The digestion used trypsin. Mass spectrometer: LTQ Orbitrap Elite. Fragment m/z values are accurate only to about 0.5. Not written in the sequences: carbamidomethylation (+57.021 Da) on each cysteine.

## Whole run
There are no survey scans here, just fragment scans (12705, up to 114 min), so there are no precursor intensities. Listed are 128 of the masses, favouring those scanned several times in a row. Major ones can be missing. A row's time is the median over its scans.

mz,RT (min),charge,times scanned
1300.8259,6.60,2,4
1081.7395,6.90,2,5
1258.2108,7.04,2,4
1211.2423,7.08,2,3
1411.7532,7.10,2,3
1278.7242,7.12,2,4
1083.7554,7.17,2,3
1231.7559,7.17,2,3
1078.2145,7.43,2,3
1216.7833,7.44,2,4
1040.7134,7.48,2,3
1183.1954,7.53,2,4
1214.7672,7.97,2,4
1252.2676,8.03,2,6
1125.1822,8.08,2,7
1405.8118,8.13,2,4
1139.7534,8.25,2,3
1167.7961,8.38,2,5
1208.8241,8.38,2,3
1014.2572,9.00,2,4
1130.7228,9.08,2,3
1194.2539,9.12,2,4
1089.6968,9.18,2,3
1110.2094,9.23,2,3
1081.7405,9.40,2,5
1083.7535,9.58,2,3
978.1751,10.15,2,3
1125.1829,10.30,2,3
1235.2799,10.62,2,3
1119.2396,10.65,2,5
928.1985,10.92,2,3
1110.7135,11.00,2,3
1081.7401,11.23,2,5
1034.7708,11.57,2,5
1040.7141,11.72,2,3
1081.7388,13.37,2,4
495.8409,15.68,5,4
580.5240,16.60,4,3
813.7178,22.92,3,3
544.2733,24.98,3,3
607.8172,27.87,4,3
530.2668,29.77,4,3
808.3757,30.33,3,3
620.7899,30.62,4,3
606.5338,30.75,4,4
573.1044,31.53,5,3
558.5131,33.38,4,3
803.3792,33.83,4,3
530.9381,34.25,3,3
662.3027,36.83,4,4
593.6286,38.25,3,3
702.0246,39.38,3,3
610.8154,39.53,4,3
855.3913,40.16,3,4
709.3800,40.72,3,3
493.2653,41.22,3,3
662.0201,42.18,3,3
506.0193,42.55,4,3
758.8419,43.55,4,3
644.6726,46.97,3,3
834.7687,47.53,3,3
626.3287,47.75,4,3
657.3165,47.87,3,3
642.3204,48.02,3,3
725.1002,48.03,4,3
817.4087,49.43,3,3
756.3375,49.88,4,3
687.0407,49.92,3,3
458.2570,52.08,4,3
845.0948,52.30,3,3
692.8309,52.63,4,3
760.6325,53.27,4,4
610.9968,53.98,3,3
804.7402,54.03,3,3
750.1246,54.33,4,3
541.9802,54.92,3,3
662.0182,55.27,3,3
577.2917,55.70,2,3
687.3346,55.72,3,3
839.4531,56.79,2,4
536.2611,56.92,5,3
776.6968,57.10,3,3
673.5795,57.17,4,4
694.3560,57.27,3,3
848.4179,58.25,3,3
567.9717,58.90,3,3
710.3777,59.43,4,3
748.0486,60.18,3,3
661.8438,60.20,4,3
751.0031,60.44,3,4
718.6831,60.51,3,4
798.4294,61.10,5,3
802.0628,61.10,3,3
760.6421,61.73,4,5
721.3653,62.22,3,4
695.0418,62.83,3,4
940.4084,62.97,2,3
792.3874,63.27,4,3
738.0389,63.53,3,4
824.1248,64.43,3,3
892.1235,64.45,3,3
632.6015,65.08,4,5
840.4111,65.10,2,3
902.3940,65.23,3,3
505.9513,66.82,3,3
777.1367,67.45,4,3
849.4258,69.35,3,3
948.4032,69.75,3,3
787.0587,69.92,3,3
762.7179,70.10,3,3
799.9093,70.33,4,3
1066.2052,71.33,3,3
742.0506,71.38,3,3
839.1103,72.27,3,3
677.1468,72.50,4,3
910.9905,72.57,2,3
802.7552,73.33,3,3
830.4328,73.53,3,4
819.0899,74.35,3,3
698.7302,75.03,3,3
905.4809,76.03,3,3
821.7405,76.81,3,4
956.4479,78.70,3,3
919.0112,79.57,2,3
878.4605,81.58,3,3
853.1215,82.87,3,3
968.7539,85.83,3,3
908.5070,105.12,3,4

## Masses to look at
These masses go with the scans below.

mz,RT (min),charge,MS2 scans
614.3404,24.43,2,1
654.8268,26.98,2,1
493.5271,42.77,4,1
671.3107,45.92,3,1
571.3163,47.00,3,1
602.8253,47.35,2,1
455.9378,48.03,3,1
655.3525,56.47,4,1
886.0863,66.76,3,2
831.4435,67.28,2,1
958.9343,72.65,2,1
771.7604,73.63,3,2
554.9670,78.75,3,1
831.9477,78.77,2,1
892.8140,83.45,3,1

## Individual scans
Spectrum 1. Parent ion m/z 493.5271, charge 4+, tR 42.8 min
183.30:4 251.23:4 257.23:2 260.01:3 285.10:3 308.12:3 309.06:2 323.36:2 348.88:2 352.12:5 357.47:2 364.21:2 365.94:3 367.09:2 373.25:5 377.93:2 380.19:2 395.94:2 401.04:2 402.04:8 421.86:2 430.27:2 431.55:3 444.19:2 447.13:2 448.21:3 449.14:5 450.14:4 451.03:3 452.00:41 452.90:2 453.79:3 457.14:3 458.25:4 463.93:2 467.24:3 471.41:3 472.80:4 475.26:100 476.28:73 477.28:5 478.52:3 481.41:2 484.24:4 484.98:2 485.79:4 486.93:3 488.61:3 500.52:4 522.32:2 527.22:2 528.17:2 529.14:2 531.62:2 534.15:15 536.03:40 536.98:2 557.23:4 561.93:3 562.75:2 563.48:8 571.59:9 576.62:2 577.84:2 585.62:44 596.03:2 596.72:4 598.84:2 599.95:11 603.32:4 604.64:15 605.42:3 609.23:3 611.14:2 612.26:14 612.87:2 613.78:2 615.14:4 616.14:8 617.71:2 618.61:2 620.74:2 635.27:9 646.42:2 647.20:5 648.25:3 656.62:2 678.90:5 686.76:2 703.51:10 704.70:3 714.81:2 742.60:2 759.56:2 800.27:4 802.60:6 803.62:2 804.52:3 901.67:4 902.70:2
Fragment annotation: 373.25 y3 | 703.51 y6 | 802.60 y7 | 402.04 y7++ | 901.67 y8 | 612.26 y16+++ | 285.10 b2 | 448.21 b3 | 604.64 b4 | 536.03 b9++ | 585.62 b10++ | 635.27 b11++ | 571.59 b15+++ | 704.70 y6 iso1 | 803.62 y7 iso1 | 902.70 y8 iso1
Call: HFYRPSNPAVVSKDLLK [99%]

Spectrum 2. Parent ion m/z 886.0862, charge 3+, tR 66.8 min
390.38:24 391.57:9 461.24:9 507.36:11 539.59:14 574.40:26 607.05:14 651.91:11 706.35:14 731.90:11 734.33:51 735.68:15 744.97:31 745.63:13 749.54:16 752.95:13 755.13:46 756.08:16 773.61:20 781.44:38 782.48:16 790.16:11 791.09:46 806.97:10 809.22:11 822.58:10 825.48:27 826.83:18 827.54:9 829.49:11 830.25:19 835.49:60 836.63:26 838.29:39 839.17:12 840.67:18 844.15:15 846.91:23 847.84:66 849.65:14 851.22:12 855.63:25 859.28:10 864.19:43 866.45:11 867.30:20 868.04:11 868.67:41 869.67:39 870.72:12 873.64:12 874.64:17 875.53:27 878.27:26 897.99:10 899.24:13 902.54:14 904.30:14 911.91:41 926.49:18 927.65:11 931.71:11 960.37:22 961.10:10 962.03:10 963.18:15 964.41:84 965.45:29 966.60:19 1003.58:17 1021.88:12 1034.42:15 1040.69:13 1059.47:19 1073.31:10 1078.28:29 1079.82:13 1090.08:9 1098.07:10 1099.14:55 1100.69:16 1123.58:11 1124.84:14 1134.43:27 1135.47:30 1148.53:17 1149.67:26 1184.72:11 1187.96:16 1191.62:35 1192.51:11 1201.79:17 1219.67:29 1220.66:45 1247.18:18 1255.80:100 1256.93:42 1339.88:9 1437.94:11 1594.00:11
Fragment annotation: 390.38 y4 | 461.24 y5 | 574.40 y6 | 734.33 y7 | 835.49 y8 | 964.41 y9 | 1148.53 y11 | 1219.67 y12 | 875.53 y17++ | 507.36 b5 | 1123.58 b11 | 755.13 b15++ | 846.91 b17++ | 911.91 b18++ | 1191.62 b23++ | 1255.80 b25++ | 781.44 b16-H2O++ | 836.63 y8 iso1 | 965.45 y9 iso1
Call: SYAGKIDGDSESQVAAIETCIADGAK [99%]

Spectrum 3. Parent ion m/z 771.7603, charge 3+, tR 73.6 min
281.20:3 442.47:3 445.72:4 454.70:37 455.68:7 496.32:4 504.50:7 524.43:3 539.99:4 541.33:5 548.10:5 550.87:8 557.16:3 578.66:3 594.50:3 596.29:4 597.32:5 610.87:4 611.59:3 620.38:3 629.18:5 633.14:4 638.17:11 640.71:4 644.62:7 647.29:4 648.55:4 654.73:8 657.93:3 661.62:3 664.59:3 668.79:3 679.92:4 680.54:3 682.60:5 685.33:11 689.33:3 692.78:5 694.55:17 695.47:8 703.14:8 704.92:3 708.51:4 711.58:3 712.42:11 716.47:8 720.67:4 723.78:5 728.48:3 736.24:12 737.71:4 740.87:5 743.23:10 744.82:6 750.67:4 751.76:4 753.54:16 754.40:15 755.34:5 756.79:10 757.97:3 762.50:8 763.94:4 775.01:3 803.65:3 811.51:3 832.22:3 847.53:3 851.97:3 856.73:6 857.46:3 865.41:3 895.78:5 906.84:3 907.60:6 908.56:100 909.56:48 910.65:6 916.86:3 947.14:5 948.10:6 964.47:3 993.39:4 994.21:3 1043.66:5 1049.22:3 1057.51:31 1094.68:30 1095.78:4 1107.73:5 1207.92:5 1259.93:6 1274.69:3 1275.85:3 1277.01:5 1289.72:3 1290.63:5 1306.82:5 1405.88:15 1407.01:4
Fragment annotation: 712.42 y6 | 811.51 y7 | 908.56 y8 | 454.70 y8++ | 1094.68 y10 | 832.22 y15++ | 947.14 y17++ | 1057.51 y19++ | 865.41 b8 | 993.39 b9 | 1306.82 b12 | 1405.88 b13 | 703.14 b13++ | 694.55 b13-H2O++ or y6-H2O | 743.23 b14-H2O++ or y20+++ | 909.56 y8 iso1 | 1095.78 y10 iso1 | 1407.01 b13 iso1
Call: SLGYETDVKLLSVPVTYTSLK [99%]

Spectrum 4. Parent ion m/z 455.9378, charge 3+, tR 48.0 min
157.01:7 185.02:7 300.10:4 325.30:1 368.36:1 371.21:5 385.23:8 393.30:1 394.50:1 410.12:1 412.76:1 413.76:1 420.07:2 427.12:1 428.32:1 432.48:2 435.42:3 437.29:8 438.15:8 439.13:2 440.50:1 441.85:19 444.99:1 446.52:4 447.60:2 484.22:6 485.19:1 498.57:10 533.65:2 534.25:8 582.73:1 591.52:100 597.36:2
Fragment annotation: 385.23 y7++ | 441.85 y8++ | 498.57 y9++ | 591.52 y11++ | 185.02 b2 | 300.10 b3 | 371.21 b4 | 484.22 b5 | 597.36 b6 | 485.19 b5 iso1
Call: AIDALIPVGRGQR [90%]

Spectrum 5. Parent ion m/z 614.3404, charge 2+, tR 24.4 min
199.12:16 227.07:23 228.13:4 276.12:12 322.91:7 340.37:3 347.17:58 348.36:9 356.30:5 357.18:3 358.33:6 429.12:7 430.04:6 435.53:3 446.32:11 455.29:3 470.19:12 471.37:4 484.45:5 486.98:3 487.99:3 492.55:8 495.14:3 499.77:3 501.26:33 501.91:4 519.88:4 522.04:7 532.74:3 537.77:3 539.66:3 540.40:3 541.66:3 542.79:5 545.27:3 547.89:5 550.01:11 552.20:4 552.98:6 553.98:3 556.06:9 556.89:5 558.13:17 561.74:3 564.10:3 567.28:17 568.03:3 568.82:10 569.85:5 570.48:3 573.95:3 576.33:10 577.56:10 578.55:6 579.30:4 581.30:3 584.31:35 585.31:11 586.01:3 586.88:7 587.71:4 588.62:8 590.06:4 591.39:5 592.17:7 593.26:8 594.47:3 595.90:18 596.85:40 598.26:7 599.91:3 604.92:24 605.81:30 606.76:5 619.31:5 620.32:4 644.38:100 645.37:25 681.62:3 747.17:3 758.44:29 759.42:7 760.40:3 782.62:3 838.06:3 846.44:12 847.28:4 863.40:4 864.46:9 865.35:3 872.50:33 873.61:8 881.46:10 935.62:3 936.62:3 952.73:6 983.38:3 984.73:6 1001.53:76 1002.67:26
Fragment annotation: 276.12 y2 | 347.17 y3 | 446.32 y4 | 644.38 y6 | 758.44 y7 | 872.50 y8 | 1001.53 y9 | 501.26 y9++ | 558.13 y10++ | 227.07 b2 | 356.30 b3 | 470.19 b4 | 584.31 b5 | 881.46 b8 | 567.28 b5-NH3 | 863.40 b8-H2O | 864.46 b8-NH3 | 199.12 a2 | 471.37 b4 iso1 | 585.31 b5 iso1 | 645.37 y6 iso1 | 759.42 y7 iso1 | 865.35 b8-NH3 iso1 | 873.61 y8 iso1 | 1002.67 y9 iso1
Call: IIENNPTVATR [99%]

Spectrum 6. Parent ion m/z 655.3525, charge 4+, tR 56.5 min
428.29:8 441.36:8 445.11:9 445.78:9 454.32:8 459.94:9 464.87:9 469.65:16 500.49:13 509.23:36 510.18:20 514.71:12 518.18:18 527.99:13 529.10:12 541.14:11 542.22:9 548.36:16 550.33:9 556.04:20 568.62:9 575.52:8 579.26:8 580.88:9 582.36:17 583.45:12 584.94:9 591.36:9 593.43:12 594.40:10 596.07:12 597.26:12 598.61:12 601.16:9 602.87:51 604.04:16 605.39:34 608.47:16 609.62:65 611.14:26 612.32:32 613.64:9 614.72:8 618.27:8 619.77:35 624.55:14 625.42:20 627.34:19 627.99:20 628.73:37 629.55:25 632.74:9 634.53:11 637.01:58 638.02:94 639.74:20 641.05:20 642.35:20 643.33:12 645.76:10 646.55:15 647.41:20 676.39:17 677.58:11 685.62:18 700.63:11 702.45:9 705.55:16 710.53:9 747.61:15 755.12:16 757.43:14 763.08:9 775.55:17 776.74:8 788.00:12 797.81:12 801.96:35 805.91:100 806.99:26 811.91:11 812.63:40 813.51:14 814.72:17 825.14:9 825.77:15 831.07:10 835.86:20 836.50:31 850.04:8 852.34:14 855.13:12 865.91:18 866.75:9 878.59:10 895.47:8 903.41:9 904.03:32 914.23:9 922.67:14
Fragment annotation: 548.36 y4 | 676.39 y5 | 775.55 y6 | 705.55 y11++ | 755.12 y12++ | 805.91 y13++ | 855.13 y14++ | 602.87 y15+++ | 428.29 b4 | 605.39 b11++ | 922.67 b16++ | 776.74 y6 iso1
Call: IANEKEKPVTVNYDELVKSWQK [99%]

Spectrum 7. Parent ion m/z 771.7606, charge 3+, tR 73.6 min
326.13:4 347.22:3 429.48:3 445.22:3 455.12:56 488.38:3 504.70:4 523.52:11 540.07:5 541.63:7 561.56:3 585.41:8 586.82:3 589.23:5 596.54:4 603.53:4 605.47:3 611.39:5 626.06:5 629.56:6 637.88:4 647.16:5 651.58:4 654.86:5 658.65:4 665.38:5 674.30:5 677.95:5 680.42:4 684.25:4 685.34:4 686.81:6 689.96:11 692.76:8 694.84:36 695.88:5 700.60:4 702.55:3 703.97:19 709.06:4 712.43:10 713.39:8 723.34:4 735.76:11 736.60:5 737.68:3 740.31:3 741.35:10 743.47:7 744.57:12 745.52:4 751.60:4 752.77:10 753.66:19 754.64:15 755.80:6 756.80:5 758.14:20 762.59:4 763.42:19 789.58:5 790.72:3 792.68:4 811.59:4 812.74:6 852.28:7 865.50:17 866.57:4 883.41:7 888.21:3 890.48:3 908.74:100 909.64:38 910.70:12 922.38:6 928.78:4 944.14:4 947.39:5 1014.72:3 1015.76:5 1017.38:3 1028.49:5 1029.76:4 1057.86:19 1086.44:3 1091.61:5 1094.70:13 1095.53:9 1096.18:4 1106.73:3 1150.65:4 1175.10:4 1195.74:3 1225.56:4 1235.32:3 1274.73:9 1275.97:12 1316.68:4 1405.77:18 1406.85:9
The same precursor as scan 3 and at about the same time. Shared peaks include that scan's b8, b13, y6, y7, y8, y8++ and y10.
Fragment annotation: 347.22 y3 | 611.39 y5 | 712.43 y6 | 811.59 y7 | 908.74 y8 | 455.12 y8++ | 1094.70 y10 | 865.50 b8 | 1106.73 b10 | 1405.77 b13 | 694.84 b13-H2O++ or b13-NH3++ | 866.57 b8 iso1 | 909.64 y8 iso1 | 1095.53 y10 iso1 | 1406.85 b13 iso1
Call: SLGYETDVKLLSVPVTYTSLK [99%]

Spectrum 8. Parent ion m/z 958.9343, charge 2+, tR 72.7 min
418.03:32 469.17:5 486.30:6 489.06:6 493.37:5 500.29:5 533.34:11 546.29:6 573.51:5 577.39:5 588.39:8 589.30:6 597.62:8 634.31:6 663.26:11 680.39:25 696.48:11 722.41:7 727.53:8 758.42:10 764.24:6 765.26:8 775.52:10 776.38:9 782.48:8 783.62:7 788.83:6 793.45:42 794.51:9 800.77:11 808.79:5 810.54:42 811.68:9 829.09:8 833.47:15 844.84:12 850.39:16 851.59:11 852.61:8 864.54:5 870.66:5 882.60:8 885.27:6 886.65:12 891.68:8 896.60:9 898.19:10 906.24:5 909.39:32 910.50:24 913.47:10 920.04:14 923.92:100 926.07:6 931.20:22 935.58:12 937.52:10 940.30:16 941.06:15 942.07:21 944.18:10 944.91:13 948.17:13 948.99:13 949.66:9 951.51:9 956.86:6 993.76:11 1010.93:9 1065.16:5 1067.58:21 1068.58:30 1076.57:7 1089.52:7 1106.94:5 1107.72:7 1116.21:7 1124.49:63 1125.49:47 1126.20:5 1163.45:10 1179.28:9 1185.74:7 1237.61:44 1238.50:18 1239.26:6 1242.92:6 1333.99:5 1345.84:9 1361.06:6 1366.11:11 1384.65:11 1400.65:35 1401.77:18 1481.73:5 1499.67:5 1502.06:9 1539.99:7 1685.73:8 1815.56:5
Fragment annotation: 418.03 y3 | 533.34 y4 | 696.48 y5 | 810.54 y6 | 909.39 y7 | 1067.58 y9 | 1124.49 y10 | 1237.61 y11 | 1400.65 y12 | 680.39 b6 | 793.45 b7 | 850.39 b8 | 1384.65 b13 | 1499.67 b14 | 1685.73 b15 | 775.52 b7-H2O | 1089.52 b11-H2O | 1481.73 b14-H2O | 765.26 a7 or y14++ | 794.51 b7 iso1 | 811.68 y6 iso1 | 851.59 b8 iso1 | 910.50 y7 iso1 | 1125.49 y10 iso1 | 1238.50 y11 iso1 | 1401.77 y12 iso1
Call: DWSGAYLGGTVNYDWGR [99%]

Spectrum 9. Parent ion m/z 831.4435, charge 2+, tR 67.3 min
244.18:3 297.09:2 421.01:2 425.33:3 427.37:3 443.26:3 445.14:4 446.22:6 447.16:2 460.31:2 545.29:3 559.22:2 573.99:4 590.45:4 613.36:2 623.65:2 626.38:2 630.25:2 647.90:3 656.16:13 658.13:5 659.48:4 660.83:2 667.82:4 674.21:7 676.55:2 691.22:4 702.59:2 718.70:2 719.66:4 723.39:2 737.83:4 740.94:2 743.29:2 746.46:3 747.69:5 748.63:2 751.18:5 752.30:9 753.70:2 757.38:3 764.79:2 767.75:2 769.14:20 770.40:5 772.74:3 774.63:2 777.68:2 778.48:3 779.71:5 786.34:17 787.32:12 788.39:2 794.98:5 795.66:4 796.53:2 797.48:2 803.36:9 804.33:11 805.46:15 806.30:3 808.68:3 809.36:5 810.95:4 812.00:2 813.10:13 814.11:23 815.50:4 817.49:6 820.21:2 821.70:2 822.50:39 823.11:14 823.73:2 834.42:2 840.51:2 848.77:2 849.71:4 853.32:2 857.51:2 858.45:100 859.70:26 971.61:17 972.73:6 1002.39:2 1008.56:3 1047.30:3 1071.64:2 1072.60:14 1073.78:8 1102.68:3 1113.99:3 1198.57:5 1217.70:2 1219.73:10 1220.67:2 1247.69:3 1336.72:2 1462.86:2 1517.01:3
Fragment annotation: 446.22 y4 | 858.45 y8 | 971.61 y9 | 1072.60 y10 | 1219.73 y11 | 1462.86 y13 | 443.26 b4 | 691.22 b6 | 804.33 b7 | 297.09 b3-NH3 | 674.21 b6-NH3 | 786.34 b7-H2O | 1198.57 b11-H2O | 822.50 parent-H2O++ | 447.16 y4 iso1 | 972.73 y9 iso1 | 1073.78 y10 iso1 | 1220.67 y11 iso1
Call: QANEFTIPTTIGLEK [99%]

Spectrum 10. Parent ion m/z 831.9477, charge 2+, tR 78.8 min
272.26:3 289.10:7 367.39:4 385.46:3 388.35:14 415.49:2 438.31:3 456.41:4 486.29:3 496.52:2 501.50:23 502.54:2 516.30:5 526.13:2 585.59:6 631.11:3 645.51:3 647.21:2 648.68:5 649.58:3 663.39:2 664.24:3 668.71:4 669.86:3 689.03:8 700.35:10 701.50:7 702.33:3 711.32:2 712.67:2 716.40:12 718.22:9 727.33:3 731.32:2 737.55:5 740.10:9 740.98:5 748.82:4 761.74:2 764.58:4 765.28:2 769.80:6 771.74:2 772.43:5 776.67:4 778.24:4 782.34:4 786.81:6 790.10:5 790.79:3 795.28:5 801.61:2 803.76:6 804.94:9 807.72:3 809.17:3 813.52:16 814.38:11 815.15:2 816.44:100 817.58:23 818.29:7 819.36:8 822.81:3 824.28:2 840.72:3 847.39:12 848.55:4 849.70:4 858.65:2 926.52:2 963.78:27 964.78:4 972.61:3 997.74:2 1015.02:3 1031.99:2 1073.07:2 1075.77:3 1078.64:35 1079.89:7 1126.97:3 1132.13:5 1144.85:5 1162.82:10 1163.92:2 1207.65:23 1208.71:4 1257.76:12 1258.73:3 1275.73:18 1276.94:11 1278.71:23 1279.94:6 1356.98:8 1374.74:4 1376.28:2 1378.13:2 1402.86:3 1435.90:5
Fragment annotation: 289.10 y2 | 388.35 y3 | 501.50 y4 | 816.44 y7 | 963.78 y8 | 1078.64 y9 | 1207.65 y10 | 1278.71 y11 | 740.10 y13++ | 456.41 b5 | 700.35 b7 | 847.39 b8 | 1162.82 b11 | 1275.73 b12 | 1374.74 b13 | 272.26 y2-NH3 | 367.39 b4-H2O | 438.31 b5-H2O | 926.52 b9-H2O | 1257.76 b12-H2O | 502.54 y4 iso1 | 817.58 y7 iso1 | 848.55 b8 iso1 | 964.78 y8 iso1 | 1163.92 b11 iso1 | 1208.71 y10 iso1 | 1258.73 b12-H2O iso1
Call: AITVAEDFPAFIVNR [99%]

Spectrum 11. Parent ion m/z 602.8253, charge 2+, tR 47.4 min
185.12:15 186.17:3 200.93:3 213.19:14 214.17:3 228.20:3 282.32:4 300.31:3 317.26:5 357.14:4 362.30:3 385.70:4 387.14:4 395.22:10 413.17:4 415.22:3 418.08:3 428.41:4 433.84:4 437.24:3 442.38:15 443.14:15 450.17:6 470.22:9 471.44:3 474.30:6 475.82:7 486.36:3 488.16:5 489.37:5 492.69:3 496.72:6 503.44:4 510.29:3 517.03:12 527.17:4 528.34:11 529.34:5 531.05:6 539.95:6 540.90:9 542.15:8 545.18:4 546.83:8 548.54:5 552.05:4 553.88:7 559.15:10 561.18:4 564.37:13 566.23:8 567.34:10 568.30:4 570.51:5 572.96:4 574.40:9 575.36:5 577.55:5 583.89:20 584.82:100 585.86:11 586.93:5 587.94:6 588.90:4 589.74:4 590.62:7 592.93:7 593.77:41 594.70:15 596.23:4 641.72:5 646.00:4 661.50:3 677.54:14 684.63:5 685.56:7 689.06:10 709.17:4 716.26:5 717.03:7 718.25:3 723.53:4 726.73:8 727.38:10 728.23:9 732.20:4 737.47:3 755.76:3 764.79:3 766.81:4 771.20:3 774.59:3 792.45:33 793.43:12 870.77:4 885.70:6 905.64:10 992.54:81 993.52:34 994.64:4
Fragment annotation: 564.37 y5 | 677.54 y6 | 792.45 y7 | 905.64 y8 | 992.54 y9 | 213.19 b2 | 300.31 b3 | 528.34 b5 | 317.26 y3-H2O | 282.32 b3-H2O | 395.22 b4-H2O | 737.47 b7-H2O | 185.12 a2 | 593.77 parent-H2O++ | 529.34 b5 iso1 | 793.43 y7 iso1 | 993.52 y9 iso1
Call: LVSIDLNDTSK [99%]

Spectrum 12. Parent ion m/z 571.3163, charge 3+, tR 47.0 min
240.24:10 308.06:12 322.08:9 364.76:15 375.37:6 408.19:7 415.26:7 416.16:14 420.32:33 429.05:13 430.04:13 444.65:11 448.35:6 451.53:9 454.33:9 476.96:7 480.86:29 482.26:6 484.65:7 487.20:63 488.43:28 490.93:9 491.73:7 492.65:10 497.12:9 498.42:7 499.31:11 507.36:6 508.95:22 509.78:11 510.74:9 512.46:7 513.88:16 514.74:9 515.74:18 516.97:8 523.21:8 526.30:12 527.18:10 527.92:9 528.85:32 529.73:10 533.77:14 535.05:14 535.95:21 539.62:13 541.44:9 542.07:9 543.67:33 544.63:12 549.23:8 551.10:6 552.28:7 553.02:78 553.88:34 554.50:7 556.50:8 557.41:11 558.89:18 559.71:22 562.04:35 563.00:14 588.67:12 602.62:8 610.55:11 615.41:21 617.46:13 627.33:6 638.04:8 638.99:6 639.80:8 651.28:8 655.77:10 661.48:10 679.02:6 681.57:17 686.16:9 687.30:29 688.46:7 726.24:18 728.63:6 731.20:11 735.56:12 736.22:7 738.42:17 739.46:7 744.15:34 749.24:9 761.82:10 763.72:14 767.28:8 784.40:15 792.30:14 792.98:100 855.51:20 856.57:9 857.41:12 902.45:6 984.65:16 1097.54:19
Fragment annotation: 416.16 y3 | 487.20 y4 | 615.41 y5 | 728.63 y6 | 857.41 y7 | 543.67 y9++ | 651.28 y11++ | 744.15 y13++ | 528.85 y14+++ | 498.42 b5 | 627.33 b6 | 855.51 b8 | 492.65 b9++ | 1097.54 b10 | 549.23 b10++ | 856.57 b8 iso1
Call: KPNASEIDELKAQLR [99%]

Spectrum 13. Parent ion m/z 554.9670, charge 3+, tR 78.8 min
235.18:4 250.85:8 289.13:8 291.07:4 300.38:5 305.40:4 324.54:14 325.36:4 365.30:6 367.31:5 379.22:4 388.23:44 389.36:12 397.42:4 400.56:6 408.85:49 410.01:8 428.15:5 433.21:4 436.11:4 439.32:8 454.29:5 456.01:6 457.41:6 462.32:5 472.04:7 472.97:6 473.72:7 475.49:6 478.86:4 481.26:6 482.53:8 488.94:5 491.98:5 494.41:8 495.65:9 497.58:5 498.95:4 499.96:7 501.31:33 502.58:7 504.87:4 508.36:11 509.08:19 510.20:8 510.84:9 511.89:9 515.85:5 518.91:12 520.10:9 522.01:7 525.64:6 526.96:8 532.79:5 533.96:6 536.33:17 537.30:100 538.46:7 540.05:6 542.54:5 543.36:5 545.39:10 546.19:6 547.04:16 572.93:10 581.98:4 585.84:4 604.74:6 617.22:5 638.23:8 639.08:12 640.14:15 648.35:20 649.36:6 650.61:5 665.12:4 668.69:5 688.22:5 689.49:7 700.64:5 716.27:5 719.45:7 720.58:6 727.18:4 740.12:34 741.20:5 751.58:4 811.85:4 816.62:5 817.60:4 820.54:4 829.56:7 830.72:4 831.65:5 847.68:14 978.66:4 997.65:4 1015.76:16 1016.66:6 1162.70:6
The same neutral mass as scan 10, in a different charge state and at about the same time. Shared peaks include that scan's y2, y3, y4 and y13++.
Fragment annotation: 289.13 y2 | 388.23 y3 | 501.31 y4 | 648.35 y5 | 719.45 y6 | 408.85 y7++ | 482.53 y8++ | 640.14 y11++ | 740.12 y13++ | 508.36 b10++ | 638.23 b12++ | 572.93 b11-H2O++ | 389.36 y3 iso1 | 649.36 y5 iso1
Call: AITVAEDFPAFIVNR [99%]

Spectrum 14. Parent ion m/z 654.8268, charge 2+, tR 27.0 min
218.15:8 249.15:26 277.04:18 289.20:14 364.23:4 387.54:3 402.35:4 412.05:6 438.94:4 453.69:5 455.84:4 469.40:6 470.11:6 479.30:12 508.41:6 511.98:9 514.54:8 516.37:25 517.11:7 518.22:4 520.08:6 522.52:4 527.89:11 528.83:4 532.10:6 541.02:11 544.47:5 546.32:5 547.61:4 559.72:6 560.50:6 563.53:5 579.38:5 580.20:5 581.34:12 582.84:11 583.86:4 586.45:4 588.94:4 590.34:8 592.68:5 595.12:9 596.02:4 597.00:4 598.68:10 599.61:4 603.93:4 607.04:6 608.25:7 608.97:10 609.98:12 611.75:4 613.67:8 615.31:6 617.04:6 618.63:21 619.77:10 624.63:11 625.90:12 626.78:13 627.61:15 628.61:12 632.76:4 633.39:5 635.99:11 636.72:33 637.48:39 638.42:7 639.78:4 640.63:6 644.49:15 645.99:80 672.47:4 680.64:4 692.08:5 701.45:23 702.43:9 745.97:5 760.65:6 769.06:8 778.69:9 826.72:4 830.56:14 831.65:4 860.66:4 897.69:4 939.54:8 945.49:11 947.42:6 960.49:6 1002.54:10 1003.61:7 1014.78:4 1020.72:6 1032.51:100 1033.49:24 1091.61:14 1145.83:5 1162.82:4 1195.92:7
Fragment annotation: 218.15 y2 | 289.20 y3 | 402.35 y4 | 516.37 y5 | 644.49 y6 | 701.45 y7 | 830.56 y8 | 945.49 y9 | 1032.51 y10 | 364.23 b3 | 479.30 b4 | 608.25 b5 | 1091.61 b10 | 590.34 b5-H2O | 1002.54 b9-H2O | 249.15 a2 | 645.99 parent-H2O++ | 702.43 y7 iso1 | 831.65 y8 iso1 | 1033.49 y10 iso1
Call: LYSDEGQNIAAK [99%]

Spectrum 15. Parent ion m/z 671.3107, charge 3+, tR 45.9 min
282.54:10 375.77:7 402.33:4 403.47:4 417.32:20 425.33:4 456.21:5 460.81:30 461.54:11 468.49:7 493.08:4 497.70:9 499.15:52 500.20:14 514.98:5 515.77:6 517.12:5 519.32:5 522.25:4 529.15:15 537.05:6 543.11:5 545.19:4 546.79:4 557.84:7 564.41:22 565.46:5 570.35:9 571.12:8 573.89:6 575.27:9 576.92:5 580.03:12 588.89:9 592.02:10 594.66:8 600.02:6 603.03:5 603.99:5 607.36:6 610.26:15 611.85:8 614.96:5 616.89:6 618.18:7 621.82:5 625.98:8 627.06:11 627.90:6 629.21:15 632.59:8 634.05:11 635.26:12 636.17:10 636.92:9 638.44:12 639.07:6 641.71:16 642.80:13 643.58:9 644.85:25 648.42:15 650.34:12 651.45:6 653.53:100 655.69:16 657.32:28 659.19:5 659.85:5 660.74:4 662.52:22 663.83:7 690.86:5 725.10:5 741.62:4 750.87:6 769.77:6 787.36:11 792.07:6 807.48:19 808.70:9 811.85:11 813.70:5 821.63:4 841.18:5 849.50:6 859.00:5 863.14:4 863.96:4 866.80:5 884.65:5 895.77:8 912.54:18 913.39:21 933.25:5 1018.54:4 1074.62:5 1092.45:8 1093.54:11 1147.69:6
Fragment annotation: 417.32 y4 | 564.41 y5 | 807.48 y7 | 575.27 y11++ | 811.85 y15++ | 912.54 y17++ | 1092.45 b11 | 460.81 b9++ or y13+++ | 565.46 y5 iso1
Call: STDSNKDDGGDLGWFGKGR [99%]

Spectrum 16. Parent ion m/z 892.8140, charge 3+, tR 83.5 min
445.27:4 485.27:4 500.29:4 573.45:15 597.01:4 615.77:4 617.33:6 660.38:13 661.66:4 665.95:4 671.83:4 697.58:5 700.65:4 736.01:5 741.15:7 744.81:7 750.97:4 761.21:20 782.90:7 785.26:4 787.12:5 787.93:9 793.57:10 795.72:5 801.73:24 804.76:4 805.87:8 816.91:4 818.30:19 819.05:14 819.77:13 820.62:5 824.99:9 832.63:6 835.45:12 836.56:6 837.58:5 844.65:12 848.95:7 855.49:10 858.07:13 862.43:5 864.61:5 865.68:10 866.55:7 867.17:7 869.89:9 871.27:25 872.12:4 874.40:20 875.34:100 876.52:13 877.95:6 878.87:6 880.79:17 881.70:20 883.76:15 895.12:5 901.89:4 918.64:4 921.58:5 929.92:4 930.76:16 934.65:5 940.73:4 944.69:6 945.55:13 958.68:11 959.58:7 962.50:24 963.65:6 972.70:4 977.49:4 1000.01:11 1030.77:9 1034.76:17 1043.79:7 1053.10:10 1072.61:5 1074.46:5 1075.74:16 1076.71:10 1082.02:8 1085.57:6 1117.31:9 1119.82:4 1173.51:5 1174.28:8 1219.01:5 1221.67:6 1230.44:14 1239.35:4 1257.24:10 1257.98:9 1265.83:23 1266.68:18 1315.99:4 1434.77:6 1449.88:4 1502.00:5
Fragment annotation: 445.27 y4 | 573.45 y6 | 660.38 y7 | 761.21 y8 | 818.30 y9 | 875.34 y10 | 962.50 y11 | 1075.74 y12 | 871.27 b9 | 744.81 b14++ | 801.73 b15++ | 858.07 b16++ | 929.92 b18++ | 958.68 b19++ | 1173.51 b24++ | 1230.44 b25++ | 1265.83 b26++ | 1000.01 b20-H2O++ | 872.12 b9 iso1 | 876.52 y10 iso1 | 963.65 y11 iso1 | 1076.71 y12 iso1
Call: TTPTGGKDLTFLQQLLSGGTSGANIAK [99%]

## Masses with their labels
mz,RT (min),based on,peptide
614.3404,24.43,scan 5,IIENNPTVATR
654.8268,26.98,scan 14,LYSDEGQNIAAK
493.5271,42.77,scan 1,HFYRPSNPAVVSKDLLK
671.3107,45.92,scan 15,STDSNKDDGGDLGWFGKGR
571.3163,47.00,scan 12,KPNASEIDELKAQLR
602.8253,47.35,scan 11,LVSIDLNDTSK
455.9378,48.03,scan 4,AIDALIPVGRGQR
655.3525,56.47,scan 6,IANEKEKPVTVNYDELVKSWQK
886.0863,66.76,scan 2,SYAGKIDGDSESQVAAIETCIADGAK
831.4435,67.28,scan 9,QANEFTIPTTIGLEK
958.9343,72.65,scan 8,DWSGAYLGGTVNYDWGR
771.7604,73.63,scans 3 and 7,SLGYETDVKLLSVPVTYTSLK
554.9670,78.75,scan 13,AITVAEDFPAFIVNR
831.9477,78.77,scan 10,AITVAEDFPAFIVNR
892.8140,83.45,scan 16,TTPTGGKDLTFLQQLLSGGTSGANIAK